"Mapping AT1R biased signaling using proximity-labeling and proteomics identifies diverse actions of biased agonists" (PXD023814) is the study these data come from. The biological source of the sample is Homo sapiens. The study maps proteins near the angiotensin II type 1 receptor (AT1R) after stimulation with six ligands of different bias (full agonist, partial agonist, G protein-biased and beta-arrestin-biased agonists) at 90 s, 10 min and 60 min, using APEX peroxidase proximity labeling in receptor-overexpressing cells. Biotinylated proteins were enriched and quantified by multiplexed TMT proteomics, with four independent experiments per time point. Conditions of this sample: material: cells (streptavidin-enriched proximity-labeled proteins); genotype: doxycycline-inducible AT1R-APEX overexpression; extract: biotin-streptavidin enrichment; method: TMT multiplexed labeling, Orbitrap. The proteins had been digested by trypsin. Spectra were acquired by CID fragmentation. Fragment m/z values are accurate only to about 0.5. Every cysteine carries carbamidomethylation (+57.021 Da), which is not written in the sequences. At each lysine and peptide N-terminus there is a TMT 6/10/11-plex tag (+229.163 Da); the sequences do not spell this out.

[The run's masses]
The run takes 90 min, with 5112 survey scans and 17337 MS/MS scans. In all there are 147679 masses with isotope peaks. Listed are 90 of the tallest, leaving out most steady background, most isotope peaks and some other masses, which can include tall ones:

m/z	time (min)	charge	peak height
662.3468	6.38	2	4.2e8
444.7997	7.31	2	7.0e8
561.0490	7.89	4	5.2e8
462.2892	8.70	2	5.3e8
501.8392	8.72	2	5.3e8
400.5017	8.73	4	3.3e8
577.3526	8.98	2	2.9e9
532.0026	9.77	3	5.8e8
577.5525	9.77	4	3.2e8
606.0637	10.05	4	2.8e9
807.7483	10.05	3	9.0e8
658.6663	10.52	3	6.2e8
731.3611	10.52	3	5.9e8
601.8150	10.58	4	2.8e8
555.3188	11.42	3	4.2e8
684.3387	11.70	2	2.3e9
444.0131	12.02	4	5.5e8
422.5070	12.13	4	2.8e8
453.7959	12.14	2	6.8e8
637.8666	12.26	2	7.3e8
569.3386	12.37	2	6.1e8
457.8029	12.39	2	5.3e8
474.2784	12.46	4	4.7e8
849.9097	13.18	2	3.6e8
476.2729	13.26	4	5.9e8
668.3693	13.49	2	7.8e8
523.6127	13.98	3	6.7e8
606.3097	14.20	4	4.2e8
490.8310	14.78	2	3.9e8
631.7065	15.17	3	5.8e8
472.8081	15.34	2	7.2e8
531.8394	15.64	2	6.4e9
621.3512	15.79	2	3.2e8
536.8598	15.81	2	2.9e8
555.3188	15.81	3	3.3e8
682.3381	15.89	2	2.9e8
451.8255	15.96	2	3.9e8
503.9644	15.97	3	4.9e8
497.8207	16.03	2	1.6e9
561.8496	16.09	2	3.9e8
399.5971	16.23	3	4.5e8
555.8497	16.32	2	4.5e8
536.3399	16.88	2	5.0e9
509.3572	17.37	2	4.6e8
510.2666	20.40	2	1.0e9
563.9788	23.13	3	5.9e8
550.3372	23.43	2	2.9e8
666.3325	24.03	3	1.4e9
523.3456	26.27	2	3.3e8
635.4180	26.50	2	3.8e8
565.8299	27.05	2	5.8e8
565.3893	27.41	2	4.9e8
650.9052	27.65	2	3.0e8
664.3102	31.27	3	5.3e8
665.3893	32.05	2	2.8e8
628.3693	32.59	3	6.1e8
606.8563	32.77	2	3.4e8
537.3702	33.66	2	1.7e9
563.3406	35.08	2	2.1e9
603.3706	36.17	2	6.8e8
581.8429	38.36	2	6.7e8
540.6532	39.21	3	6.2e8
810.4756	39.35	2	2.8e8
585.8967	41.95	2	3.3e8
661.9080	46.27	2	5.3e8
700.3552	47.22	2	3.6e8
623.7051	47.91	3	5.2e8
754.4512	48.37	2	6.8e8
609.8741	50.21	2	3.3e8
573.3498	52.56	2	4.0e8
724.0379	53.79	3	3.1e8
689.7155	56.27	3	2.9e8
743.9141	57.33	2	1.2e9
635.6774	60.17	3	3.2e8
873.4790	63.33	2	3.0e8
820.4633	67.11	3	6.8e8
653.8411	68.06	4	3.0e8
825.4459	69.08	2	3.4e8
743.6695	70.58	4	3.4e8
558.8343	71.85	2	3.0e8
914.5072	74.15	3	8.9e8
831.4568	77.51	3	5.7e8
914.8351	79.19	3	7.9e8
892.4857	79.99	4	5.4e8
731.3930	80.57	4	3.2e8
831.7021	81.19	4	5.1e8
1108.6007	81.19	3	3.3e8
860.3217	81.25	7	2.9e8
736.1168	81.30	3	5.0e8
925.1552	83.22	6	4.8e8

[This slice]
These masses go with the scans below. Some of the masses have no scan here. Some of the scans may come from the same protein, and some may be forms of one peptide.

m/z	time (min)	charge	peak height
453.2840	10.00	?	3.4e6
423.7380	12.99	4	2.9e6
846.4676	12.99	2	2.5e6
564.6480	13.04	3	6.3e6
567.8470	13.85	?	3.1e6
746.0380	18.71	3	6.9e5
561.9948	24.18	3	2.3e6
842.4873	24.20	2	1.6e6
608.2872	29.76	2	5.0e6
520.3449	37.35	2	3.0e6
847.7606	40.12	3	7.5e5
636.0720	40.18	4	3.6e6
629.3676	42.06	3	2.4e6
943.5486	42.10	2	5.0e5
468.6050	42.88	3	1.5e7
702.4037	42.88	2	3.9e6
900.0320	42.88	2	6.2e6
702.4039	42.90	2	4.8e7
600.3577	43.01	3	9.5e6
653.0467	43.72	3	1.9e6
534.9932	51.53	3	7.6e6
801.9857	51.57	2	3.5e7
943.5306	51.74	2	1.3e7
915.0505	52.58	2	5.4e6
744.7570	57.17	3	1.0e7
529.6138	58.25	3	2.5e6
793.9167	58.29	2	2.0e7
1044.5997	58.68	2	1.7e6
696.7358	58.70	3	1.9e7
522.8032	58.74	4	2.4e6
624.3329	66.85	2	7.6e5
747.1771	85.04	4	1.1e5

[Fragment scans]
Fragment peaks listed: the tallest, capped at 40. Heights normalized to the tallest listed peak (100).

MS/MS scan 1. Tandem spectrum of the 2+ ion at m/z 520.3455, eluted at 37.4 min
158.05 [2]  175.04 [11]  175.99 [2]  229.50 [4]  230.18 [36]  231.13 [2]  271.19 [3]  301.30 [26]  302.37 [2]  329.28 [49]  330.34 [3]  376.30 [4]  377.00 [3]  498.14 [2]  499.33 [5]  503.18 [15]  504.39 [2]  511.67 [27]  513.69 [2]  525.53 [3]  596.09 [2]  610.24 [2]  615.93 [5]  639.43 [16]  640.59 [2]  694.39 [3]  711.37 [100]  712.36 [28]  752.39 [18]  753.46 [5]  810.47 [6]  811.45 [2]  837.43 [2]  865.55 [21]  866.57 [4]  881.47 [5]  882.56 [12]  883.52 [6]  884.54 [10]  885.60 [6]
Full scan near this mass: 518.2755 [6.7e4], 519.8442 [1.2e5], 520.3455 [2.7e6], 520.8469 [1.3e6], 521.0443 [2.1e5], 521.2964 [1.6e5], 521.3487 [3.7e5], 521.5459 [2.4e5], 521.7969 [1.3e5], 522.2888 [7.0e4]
Putative peptide: VPVNLLR 80% / something else 20%
Source protein: Cytoplasmic dynein 1 heavy chain 1 (DYNC1H1, Q14204), if the peptide is right
Fragment matches: 158.05: y1-NH3; 175.04: y1; 271.19: y2-NH3; 301.30: a1; 329.28: b1; 639.43: b4; 640.59: b4 13C; 694.39: y6-NH3; 711.37: y6; 712.36: y6 13C; 752.39: b5; 753.46: b5 13C; 865.55: b6; 866.57: b6 13C

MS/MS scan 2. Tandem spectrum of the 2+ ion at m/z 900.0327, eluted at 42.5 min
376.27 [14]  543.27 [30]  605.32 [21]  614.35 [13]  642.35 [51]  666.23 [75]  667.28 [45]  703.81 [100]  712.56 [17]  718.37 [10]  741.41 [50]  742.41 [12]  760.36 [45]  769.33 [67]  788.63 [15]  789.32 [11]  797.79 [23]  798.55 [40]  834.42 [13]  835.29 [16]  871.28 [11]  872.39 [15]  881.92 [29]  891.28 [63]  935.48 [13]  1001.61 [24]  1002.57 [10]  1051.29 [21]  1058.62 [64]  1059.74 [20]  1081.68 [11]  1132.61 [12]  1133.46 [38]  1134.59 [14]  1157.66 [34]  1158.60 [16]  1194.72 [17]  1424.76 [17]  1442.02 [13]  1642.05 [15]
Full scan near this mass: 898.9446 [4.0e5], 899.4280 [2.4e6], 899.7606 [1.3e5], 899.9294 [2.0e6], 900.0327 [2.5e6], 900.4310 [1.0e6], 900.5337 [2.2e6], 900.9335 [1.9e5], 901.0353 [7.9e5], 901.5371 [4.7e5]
Putative peptide: QANVVGPWIQTK 99%
Source protein: Alpha-actinin-4 (ACTN4, O43707)
Fragment matches: 376.27: y1; 543.27: b3; 605.32: y3; 614.35: a4; 642.35: b4; 712.56: y11-H2O 2+; 718.37: y4; 741.41: b5; 742.41: b5 13C; 798.55: b6; 891.28: precursor-H2O 2+; 1001.61: y6; 1002.57: y6 13C; 1058.62: y7; 1059.74: y7 13C; 1081.68: b8; 1157.66: y8; 1158.60: y8 13C; 1194.72: b9; 1424.76: y11-NH3

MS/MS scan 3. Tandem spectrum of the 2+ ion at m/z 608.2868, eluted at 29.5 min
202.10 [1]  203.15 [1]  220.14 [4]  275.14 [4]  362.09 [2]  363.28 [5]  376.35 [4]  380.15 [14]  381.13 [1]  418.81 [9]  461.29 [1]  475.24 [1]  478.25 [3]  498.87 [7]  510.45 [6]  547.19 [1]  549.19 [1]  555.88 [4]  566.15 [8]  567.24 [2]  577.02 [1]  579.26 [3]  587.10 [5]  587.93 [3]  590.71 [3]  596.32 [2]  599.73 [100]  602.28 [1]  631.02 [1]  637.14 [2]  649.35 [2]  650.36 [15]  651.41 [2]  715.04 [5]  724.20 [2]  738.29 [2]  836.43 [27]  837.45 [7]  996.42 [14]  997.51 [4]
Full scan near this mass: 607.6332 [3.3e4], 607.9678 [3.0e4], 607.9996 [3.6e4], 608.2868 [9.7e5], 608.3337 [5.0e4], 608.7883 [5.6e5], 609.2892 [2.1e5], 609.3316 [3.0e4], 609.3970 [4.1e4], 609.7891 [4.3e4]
Putative peptide: TFTAWCNS 99%
Source protein: Alpha-actinin-4 (ACTN4, O43707) (or a close relative)
Fragment matches: 220.14: y2; 362.09: y3-H2O; 380.15: y3; 381.13: y3 13C; 478.25: b2; 566.15: y4; 567.24: y4 13C; 579.26: b3; 599.73: precursor-H2O 2+; 650.36: b4; 651.41: b4 13C; 738.29: y6; 836.43: b5; 837.45: b5 13C; 996.42: b6; 997.51: b6 13C

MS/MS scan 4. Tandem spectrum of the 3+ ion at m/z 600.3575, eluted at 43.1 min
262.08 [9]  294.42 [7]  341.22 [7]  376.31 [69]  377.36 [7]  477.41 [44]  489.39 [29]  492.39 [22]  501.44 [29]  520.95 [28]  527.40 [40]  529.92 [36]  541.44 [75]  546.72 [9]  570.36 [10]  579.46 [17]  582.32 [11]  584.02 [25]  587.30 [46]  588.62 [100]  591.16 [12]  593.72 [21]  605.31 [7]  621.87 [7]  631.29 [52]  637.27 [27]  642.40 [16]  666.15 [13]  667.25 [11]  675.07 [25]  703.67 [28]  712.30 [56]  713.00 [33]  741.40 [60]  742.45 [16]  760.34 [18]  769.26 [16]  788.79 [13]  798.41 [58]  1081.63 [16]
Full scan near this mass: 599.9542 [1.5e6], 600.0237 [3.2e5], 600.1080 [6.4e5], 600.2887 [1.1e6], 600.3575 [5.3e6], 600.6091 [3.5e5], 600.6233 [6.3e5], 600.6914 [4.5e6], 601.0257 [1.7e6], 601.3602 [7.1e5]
Same neutral mass as scan 2, in a different charge state. Recurring here: scan 2's b4, b5, b6, b8, y1 and y3.
Putative peptide: QANVVGPWIQTK 99%
Source protein: Alpha-actinin-4 (ACTN4, O43707)
Fragment matches: 294.42: y3-H2O 2+; 376.31: y1; 377.36: y1 13C; 477.41: y2; 492.39: y6-H2O 2+; 501.44: y6 2+; 520.95: y7-H2O 2+; 529.92: y7 2+; 541.44: b8 2+; 570.36: y8-H2O 2+; 579.46: y8 2+; 605.31: y3; 642.40: b4; 703.67: b11-H2O 2+; 712.30: b11 2+; 741.40: b5; 742.45: b5 13C; 798.41: b6; 1081.63: b8

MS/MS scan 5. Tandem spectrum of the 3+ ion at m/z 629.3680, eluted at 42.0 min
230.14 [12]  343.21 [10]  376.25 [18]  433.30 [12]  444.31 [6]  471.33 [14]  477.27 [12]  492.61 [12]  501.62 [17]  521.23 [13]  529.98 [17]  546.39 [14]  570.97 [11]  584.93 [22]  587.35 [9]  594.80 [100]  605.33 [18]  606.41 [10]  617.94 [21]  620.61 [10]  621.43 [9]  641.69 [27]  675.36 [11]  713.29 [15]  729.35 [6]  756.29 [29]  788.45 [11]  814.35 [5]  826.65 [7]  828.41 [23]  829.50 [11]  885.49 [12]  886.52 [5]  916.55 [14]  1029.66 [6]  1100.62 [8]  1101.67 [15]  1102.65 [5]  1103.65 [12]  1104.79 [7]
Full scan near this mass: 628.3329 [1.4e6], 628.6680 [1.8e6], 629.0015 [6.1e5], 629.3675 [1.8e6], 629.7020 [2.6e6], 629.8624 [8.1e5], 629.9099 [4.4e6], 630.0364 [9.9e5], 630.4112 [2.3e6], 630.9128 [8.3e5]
Compared with scan 2, the neutral mass is about 87.03 Da heavier. Shared peaks include scan 2's y1 and y3. Moved by the same mass: that scan's b4 to 729.35 (b5 here), b5 to 828.41 (b6 here), b6 to 885.49 (b7 here).
Putative peptide: SQANVVGPWIQTK 99%
Source protein: Alpha-actinin-4 (ACTN4, O43707)
Fragment matches: 376.25: y1; 477.27: y2; 501.62: y6 2+; 529.98: y7 2+; 584.93: b9 2+; 587.35: y3-H2O; 605.33: y3; 641.69: b10 2+; 729.35: b5; 756.29: b12 2+; 828.41: b6; 829.50: b6 13C; 885.49: b7

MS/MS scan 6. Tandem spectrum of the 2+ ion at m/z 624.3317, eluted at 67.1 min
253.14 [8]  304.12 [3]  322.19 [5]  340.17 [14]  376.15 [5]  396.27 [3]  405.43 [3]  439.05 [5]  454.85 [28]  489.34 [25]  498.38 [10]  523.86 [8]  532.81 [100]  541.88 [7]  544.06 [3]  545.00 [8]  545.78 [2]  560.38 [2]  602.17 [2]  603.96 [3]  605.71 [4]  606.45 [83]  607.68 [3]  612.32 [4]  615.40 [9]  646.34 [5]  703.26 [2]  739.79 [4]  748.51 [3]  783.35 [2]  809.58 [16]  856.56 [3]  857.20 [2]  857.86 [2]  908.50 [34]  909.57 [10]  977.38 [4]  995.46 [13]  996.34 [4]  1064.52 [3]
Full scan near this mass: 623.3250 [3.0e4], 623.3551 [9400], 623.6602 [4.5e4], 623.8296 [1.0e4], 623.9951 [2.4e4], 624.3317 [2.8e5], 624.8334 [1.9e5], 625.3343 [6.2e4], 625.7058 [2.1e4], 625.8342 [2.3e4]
Putative peptide: AIMTYVSSF 99%
Source protein: Alpha-actinin-4 (ACTN4, O43707) (or a close relative)
Fragment matches: 253.14: y2; 322.19: y3-H2O; 340.17: y3; 396.27: b2-H2O; 602.17: y5; 615.40: precursor-H2O 2+; 646.34: b4; 703.26: y6; 809.58: b5; 908.50: b6; 909.57: b6 13C; 977.38: b7-H2O; 995.46: b7; 996.34: b7 13C; 1064.52: b8-H2O

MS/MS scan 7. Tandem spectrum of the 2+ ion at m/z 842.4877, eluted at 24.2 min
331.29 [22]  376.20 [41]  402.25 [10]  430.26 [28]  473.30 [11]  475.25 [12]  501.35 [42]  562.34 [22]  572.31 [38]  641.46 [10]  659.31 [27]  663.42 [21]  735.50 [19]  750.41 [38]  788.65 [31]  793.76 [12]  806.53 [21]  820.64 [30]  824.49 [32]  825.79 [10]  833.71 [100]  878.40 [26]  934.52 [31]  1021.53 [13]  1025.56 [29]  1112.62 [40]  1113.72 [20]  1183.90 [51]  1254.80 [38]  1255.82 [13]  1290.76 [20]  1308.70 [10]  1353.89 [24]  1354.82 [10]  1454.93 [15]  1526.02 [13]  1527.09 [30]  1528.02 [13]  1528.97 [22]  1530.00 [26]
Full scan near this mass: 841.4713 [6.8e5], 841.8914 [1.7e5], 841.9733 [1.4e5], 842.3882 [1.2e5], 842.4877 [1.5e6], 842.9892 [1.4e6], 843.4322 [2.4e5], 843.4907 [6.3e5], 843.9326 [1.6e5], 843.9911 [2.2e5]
Putative peptide: TVAASFQSTSVK 99%
Source protein: LIM domain and actin-binding protein 1 (LIMA1, Q9UHB6)
Fragment matches: 331.29: b1; 376.20: y1; 402.25: a2; 430.26: b2; 473.30: a3; 475.25: y2; 501.35: b3; 562.34: y3; 572.31: b4; 641.46: b5-H2O; 659.31: b5; 663.42: y4; 750.41: y5; 806.53: b6; 833.71: precursor-H2O 2+; 878.40: y6; 934.52: b7; 1021.53: b8; 1025.56: y7; 1112.62: y8; 1113.72: y8 13C; 1254.80: y10; 1255.82: y10 13C; 1290.76: b11-H2O; 1308.70: b11; 1353.89: y11; 1354.82: y11 13C

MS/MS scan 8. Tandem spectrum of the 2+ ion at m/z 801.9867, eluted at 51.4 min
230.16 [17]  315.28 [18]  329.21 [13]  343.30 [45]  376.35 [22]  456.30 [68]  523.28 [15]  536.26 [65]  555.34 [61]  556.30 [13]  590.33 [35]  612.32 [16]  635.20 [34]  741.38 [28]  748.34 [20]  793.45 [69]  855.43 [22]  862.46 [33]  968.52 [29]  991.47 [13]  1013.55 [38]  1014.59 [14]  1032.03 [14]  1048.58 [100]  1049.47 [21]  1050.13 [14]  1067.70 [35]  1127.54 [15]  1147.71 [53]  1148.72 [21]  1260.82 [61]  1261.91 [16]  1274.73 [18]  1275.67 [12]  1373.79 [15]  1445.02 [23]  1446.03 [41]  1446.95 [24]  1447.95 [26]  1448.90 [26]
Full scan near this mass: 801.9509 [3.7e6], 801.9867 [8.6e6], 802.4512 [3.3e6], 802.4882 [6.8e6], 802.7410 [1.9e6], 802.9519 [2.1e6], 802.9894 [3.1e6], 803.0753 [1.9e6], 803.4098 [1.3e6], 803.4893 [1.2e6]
Putative peptide: ILVGENLVCK 99%
Source protein: Tyrosine-protein kinase Yes (YES1, P07947) (or a close relative)
Fragment matches: 315.28: a1; 343.30: b1; 376.35: y1; 456.30: b2; 536.26: y2; 555.34: b3; 556.30: b3 13C; 612.32: b4; 635.20: y3; 741.38: b5; 748.34: y4; 855.43: b6; 862.46: y5; 968.52: b7; 991.47: y6; 1048.58: y7; 1049.47: y7 13C; 1067.70: b8; 1147.71: y8; 1148.72: y8 13C; 1260.82: y9; 1261.91: y9 13C

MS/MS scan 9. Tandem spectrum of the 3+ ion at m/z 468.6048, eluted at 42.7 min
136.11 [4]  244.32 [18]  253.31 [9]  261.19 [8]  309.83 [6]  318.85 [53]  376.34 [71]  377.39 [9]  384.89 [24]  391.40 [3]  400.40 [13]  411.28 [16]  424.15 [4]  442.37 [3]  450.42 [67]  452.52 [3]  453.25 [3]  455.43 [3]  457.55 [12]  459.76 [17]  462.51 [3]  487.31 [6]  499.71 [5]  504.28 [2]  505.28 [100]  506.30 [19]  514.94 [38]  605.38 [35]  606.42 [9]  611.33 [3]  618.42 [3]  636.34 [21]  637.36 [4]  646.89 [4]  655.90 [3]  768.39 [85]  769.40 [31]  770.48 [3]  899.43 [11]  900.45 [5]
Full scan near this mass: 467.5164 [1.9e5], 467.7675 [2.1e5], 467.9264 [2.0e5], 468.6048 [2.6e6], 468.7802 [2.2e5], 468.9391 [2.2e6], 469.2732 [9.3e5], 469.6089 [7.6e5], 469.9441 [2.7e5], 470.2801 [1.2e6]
Putative peptide: VLYYMEK 99%
Source protein: Lipolysis-stimulated lipoprotein receptor (LSR, Q86X29)
Fragment matches: 136.11: immonium Y; 253.31: y2 2+; 318.85: y3 2+; 376.34: y1; 377.39: y1 13C; 384.89: b4 2+; 400.40: y4 2+; 442.37: b2; 450.42: b5 2+; 487.31: y2-H2O; 505.28: y2; 506.30: y2 13C; 514.94: b6 2+; 605.38: b3; 606.42: b3 13C; 618.42: y3-H2O; 636.34: y3; 637.36: y3 13C; 768.39: b4; 769.40: b4 13C; 899.43: b5; 900.45: b5 13C

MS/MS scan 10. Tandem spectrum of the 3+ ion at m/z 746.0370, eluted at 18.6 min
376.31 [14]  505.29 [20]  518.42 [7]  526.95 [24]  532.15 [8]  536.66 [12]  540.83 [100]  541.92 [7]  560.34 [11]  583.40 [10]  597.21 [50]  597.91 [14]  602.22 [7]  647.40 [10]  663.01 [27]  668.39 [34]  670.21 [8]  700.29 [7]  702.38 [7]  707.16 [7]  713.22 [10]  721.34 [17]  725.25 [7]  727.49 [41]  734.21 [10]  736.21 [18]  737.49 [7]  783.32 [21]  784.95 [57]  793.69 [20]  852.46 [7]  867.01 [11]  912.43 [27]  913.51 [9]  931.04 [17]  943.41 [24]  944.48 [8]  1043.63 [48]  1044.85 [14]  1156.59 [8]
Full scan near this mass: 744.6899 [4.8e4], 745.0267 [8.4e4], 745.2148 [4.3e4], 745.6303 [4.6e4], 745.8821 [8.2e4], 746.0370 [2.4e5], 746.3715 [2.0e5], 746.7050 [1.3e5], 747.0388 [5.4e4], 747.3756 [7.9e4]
Putative peptide: VNQENEHLMEDYEK 99%
Source protein: Alpha-actinin-4 (ACTN4, O43707)
Fragment matches: 376.31: y1; 505.29: y2; 540.83: b7 2+; 597.21: b8 2+; 647.40: y8 2+; 663.01: b9 2+; 668.39: y3; 700.29: b4; 727.49: b10 2+; 783.32: y4; 784.95: b11 2+; 912.43: y5; 913.51: y5 13C; 931.04: b13 2+; 943.41: b6; 944.48: b6 13C; 1043.63: y6; 1156.59: y7

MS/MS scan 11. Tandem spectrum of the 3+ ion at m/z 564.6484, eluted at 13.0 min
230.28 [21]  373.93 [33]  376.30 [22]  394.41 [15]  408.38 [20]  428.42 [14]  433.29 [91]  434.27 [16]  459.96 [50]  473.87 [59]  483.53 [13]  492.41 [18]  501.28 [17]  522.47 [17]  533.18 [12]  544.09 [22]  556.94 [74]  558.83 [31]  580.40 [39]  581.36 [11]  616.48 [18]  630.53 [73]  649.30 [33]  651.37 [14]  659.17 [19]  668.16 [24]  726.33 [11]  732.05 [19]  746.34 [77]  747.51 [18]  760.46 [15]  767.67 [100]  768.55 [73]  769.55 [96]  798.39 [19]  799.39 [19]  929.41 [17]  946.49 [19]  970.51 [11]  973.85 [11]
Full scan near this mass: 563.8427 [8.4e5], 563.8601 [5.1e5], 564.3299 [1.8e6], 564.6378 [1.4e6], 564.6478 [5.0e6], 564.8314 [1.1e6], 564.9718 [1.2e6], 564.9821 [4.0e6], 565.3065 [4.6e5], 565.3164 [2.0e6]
Putative peptide: NRPAFMPSEGK 99%
Source protein: Alpha-actinin-4 (ACTN4, O43707) (or a close relative)
Fragment matches: 373.93: y5 2+; 376.30: y1; 408.38: b5 2+; 433.29: y2; 434.27: y2 13C; 473.87: b6 2+; 522.47: b7 2+; 556.94: b8-H2O 2+; 558.83: precursor-H2O 3+; 630.53: b9 2+; 649.30: y4; 651.37: b4-NH3; 659.17: b10 2+; 746.34: y5; 747.51: y5 13C; 798.39: b5-NH3; 929.41: b6-NH3; 946.49: b6

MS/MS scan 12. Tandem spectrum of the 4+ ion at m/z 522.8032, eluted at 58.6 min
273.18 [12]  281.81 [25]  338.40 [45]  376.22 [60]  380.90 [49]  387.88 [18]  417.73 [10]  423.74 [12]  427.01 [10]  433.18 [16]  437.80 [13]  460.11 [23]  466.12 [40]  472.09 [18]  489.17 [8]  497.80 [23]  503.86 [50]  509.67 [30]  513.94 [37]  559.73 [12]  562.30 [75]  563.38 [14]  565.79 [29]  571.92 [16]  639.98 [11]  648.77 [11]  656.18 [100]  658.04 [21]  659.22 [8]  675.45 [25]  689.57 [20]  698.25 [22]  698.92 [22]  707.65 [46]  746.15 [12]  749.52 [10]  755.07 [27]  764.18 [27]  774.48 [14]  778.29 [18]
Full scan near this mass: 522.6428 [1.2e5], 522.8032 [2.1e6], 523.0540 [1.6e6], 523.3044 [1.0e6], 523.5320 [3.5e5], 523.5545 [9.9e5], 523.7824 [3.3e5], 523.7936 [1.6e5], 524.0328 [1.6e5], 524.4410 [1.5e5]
Putative peptide: QMTSTPTQPIVIWK 99%
Source protein: Lipolysis-stimulated lipoprotein receptor (LSR, Q86X29)
Fragment matches: 281.81: y2 2+; 338.40: y3 2+; 376.22: y1; 387.88: y4 2+; 489.17: b2; 562.30: y2; 563.38: y2 13C; 656.18: y9 2+; 658.04: b10 2+; 675.45: y3; 707.65: b11 2+; 755.07: b12-H2O 2+; 764.18: b12 2+; 774.48: y4; 778.29: b5

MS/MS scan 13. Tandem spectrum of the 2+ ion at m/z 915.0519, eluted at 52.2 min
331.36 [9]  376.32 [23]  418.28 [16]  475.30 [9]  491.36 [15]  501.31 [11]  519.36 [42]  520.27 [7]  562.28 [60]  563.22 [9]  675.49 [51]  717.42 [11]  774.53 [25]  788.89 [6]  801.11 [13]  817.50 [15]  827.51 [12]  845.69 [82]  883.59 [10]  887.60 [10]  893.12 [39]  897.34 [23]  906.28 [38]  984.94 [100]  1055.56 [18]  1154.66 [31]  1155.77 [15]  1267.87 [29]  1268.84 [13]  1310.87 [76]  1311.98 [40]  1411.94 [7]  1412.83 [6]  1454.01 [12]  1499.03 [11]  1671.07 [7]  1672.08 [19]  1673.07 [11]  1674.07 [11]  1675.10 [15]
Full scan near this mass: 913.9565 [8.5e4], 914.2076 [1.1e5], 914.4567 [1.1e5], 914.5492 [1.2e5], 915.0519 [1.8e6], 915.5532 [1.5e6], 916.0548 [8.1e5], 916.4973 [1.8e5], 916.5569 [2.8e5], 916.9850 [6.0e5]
Against scan 12, the neutral mass is about 259.09 Da lighter. The peaks in common include that scan's y1, y2, y3 and y4. Shifted by that mass: scan 12's b5 to 519.36 (b3 here).
Putative peptide: TSTPTQPIVIWK 99%
Source protein: Lipolysis-stimulated lipoprotein receptor (LSR, Q86X29)
Fragment matches: 331.36: b1; 376.32: y1; 418.28: b2; 491.36: a3; 501.31: b3-H2O; 519.36: b3; 520.27: b3 13C; 562.28: y2; 563.22: y2 13C; 675.49: y3; 717.42: b5; 774.53: y4; 817.50: a6; 827.51: b6-H2O; 845.69: b6; 887.60: y5; 906.28: precursor-H2O 2+; 984.94: y6; 1055.56: b8; 1154.66: b9; 1155.77: b9 13C; 1267.87: b10; 1268.84: b10 13C; 1310.87: y9; 1311.98: y9 13C; 1411.94: y10; 1412.83: y10 13C; 1454.01: b11; 1499.03: y11

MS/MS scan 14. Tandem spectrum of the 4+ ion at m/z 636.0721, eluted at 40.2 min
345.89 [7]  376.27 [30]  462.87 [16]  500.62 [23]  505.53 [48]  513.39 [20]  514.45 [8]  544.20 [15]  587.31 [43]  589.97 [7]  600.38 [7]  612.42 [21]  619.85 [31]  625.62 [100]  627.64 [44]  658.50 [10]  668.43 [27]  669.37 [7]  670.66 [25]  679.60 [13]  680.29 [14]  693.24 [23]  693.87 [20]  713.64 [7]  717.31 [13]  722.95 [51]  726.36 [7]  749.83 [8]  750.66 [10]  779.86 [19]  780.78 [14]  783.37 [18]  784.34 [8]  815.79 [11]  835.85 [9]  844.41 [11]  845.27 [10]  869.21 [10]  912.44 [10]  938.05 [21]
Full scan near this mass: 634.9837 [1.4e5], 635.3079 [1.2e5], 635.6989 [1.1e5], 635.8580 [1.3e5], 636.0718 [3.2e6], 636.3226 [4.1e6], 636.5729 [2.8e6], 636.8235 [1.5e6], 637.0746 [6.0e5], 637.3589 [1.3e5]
Against scan 10, this peptide measures about 305.17 Da heavier. Shared peaks include scan 10's y1, y2, y3, y4 and y5. Shifted by that mass, divided by the ion's charge: scan 10's b7 2+ to 693.24 (b10 2+ here), b8 2+ to 749.83 (b11 2+ here).
Putative peptide: VLAVNQENEHLMEDYEK, carrying a sodium ion in place of a proton (+21.982 Da) at an undetermined site 90%
Source protein: Alpha-actinin-4 (ACTN4, O43707)
Fragment matches: 376.27: y1; 505.53: y2; 513.39: b3; 514.45: b3 13C; 612.42: b4; 668.43: y3; 669.37: y3 13C; 693.24: b10 2+; 722.95: y9 2+; 726.36: b5; 749.83: b11 2+; 779.86: y10 2+; 783.37: y4; 784.34: y4 13C; 844.41: y11 2+; 912.44: y5

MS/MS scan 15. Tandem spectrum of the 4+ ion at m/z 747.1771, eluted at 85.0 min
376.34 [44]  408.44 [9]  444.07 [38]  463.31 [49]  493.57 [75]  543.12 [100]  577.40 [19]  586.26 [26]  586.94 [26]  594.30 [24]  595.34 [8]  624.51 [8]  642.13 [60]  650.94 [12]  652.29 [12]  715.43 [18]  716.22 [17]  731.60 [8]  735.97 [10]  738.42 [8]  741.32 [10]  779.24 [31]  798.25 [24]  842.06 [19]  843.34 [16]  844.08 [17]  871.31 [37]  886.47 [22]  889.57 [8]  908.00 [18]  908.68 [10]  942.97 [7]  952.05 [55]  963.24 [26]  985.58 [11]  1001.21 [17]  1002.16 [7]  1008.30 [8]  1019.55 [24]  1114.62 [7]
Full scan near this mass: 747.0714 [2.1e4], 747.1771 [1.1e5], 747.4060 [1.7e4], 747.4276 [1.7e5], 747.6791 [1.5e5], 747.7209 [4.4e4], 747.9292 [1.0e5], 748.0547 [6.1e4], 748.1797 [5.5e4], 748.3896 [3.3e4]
Putative peptide: LVPLYAVVSEEPIYIVTEFMSK 90%
Source protein: Tyrosine-protein kinase Yes (YES1, P07947)
Fragment matches: 376.34: y1; 408.44: b5 2+; 463.31: y2; 493.57: b7 2+; 543.12: b8 2+; 594.30: y3; 595.34: y3 13C; 624.51: a4; 652.29: b4; 715.43: b11 2+; 741.32: y4; 779.24: y11 2+; 843.34: y12 2+; 886.47: b6; 908.00: y13 2+; 985.58: b7; 1001.21: y15 2+; 1008.30: b16 2+

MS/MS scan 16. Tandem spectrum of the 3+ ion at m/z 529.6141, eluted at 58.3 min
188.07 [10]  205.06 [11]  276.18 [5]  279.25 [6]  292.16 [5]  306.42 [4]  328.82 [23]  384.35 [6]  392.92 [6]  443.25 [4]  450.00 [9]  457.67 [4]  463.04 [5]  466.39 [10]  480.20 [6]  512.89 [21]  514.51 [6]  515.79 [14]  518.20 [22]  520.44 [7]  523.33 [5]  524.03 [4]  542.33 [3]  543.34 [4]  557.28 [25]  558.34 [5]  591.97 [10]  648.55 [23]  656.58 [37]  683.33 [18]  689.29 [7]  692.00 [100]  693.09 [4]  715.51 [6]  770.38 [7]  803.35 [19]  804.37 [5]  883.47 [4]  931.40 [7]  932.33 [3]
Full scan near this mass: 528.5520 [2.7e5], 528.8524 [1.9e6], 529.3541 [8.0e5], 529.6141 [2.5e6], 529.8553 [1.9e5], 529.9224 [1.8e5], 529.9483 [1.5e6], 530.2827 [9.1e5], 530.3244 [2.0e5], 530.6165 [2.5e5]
Putative peptide: NVNVQNFHISW 99%
Source protein: Alpha-actinin-4 (ACTN4, O43707)
Fragment matches: 188.07: y1-NH3; 205.06: y1; 292.16: y2; 328.82: b4 2+; 443.25: b2; 450.00: b6 2+; 466.39: y7 2+; 515.79: y8 2+; 523.33: b7 2+; 542.33: y4; 557.28: b3; 558.34: b3 13C; 591.97: b8 2+; 648.55: b9 2+; 656.58: b4; 683.33: b10-NH3 2+ or b10-H2O 2+; 689.29: y5; 692.00: b10 2+; 803.35: y6; 804.37: y6 13C; 931.40: y7; 932.33: y7 13C

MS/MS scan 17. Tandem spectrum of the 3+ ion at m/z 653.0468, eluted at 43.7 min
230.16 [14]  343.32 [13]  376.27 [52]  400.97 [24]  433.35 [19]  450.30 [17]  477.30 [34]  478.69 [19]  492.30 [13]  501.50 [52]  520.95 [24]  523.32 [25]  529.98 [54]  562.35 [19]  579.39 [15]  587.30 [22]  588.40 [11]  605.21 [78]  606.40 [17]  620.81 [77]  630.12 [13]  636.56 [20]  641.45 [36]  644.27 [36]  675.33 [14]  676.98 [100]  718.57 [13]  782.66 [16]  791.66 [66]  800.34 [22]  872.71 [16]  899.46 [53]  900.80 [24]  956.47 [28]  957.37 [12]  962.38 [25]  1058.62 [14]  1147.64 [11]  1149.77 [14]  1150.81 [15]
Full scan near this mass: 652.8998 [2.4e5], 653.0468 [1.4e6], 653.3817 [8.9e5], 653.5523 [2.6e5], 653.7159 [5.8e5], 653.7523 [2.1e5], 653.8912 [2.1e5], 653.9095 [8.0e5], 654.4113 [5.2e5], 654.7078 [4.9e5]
Relative to scan 5, this peptide measures about 71.04 Da heavier. Shared peaks include that scan's y1, y2, y3, y6 2+ and y7 2+. Shifted by that mass, divided by the ion's charge: scan 5's b5 to 800.34 (b6 here), b6 to 899.46 (b7 here), b7 to 956.47 (b8 here), b9 2+ to 620.81 (b10 2+ here), b10 2+ to 676.98 (b11 2+ here).
Putative peptide: ASQANVVGPWIQTK 99%
Source protein: Alpha-actinin-4 (ACTN4, O43707)
Fragment matches: 376.27: y1; 450.30: b7 2+; 477.30: y2; 478.69: b8 2+; 501.50: y6 2+; 520.95: y7-H2O 2+; 529.98: y7 2+; 579.39: y8 2+; 587.30: b4; 605.21: y3; 606.40: y3 13C; 620.81: b10 2+; 676.98: b11 2+; 782.66: b13-H2O 2+; 791.66: b13 2+; 800.34: b6; 899.46: b7; 956.47: b8; 957.37: b8 13C; 1058.62: y7

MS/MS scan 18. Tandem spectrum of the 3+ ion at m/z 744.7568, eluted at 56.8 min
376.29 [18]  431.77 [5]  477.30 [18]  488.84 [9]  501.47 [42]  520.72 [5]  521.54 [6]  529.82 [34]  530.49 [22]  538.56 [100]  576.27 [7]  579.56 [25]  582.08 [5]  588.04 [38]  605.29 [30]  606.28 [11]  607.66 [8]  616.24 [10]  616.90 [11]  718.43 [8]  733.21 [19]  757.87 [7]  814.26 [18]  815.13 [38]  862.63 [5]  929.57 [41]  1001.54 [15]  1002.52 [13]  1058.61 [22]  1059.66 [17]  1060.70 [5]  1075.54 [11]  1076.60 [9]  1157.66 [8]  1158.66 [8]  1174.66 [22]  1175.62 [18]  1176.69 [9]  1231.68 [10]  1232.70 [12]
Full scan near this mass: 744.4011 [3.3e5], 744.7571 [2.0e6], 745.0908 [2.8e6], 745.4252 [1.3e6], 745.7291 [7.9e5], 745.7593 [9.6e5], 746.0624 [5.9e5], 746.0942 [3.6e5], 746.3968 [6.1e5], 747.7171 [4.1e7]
Against scan 17, this peptide measures about 275.13 Da heavier. The peaks in common include scan 17's y1, y2, y3, y6 2+, y7 and y8 2+. Moved by the same mass, divided by the ion's charge: that scan's b4 to 862.63 (b6 here), b6 to 1075.54 (b8 here), b7 to 1174.66 (b9 here), b7 2+ to 588.04 (b9 2+ here), b8 to 1231.68 (b10 here).
Putative peptide: QFASQANVVGPWIQTK 99%
Source protein: Alpha-actinin-4 (ACTN4, O43707)
Fragment matches: 376.29: y1; 431.77: b6 2+; 477.30: y2; 488.84: b7 2+; 501.47: y6 2+; 538.56: b8 2+; 576.27: b3; 579.56: y8 2+; 588.04: b9 2+; 605.29: y3; 606.28: y3 13C; 616.24: b10 2+; 718.43: y4; 757.87: b12 2+; 814.26: b13 2+; 862.63: b6; 1001.54: y6; 1058.61: y7; 1059.66: y7 13C; 1075.54: b8; 1076.60: b8 13C; 1157.66: y8; 1174.66: b9; 1175.62: b9 13C; 1231.68: b10

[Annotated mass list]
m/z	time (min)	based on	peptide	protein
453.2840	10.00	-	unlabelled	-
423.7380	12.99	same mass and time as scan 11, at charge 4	NRPAFMPSEGK	ACTN4 (or a close relative)
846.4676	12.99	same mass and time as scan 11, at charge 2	NRPAFMPSEGK	ACTN4 (or a close relative)
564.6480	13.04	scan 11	NRPAFMPSEGK	ACTN4 (or a close relative)
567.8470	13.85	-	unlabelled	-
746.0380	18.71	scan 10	VNQENEHLMEDYEK	ACTN4
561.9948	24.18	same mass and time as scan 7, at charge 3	TVAASFQSTSVK	LIMA1
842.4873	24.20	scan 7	TVAASFQSTSVK	LIMA1
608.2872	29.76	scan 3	TFTAWCNS	ACTN4 (or a close relative)
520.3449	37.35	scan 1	VPVNLLR (uncertain)	DYNC1H1, if the peptide is right
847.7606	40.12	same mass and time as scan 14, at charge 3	VLAVNQENEHLMEDYEK with a sodium ion in place of a proton (+21.982 Da); the site is not settled	ACTN4
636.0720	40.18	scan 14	VLAVNQENEHLMEDYEK with a sodium ion in place of a proton (+21.982 Da) (unlocalised)	ACTN4
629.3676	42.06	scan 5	SQANVVGPWIQTK	ACTN4
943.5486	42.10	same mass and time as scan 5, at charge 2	SQANVVGPWIQTK	ACTN4
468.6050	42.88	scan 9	VLYYMEK	LSR
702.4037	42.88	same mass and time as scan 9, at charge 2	VLYYMEK	LSR
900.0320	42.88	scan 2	QANVVGPWIQTK	ACTN4
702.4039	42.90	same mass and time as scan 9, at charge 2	VLYYMEK	LSR
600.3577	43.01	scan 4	QANVVGPWIQTK	ACTN4
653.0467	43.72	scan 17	ASQANVVGPWIQTK	ACTN4
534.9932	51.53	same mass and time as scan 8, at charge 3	ILVGENLVCK	YES1 (or a close relative)
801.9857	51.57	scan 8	ILVGENLVCK	YES1 (or a close relative)
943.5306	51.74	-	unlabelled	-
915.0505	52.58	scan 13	TSTPTQPIVIWK	LSR
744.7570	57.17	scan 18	QFASQANVVGPWIQTK	ACTN4
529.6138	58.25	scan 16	NVNVQNFHISW	ACTN4
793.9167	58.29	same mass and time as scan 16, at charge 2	NVNVQNFHISW	ACTN4
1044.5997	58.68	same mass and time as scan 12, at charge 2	QMTSTPTQPIVIWK	LSR
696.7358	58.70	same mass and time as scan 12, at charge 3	QMTSTPTQPIVIWK	LSR
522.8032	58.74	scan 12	QMTSTPTQPIVIWK	LSR
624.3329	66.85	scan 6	AIMTYVSSF	ACTN4 (or a close relative)
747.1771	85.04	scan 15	LVPLYAVVSEEPIYIVTEFMSK	YES1

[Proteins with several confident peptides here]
- Scans 2, 3, 4, 5, 6, 10, 11, 14, 16, 17 and 18: 10 peptides of Alpha-actinin-4 (ACTN4, O43707). These scans cover residues 55-62, 182-192, 256-264, 284-300, 368-378 and 653-668 of its 911 residues. 3 of the peptides could also come from a close relative.
- Scans 8 and 15: 2 peptides of Tyrosine-protein kinase Yes (YES1, P07947). These scans cover residues 332-353 and 402-411 of its 543 residues. 1 of the peptides could also come from a close relative.
- Scans 9, 12 and 13: 3 peptides of Lipolysis-stimulated lipoprotein receptor (LSR, Q86X29). These scans cover residues 114-127 and 404-410 of its 649 residues.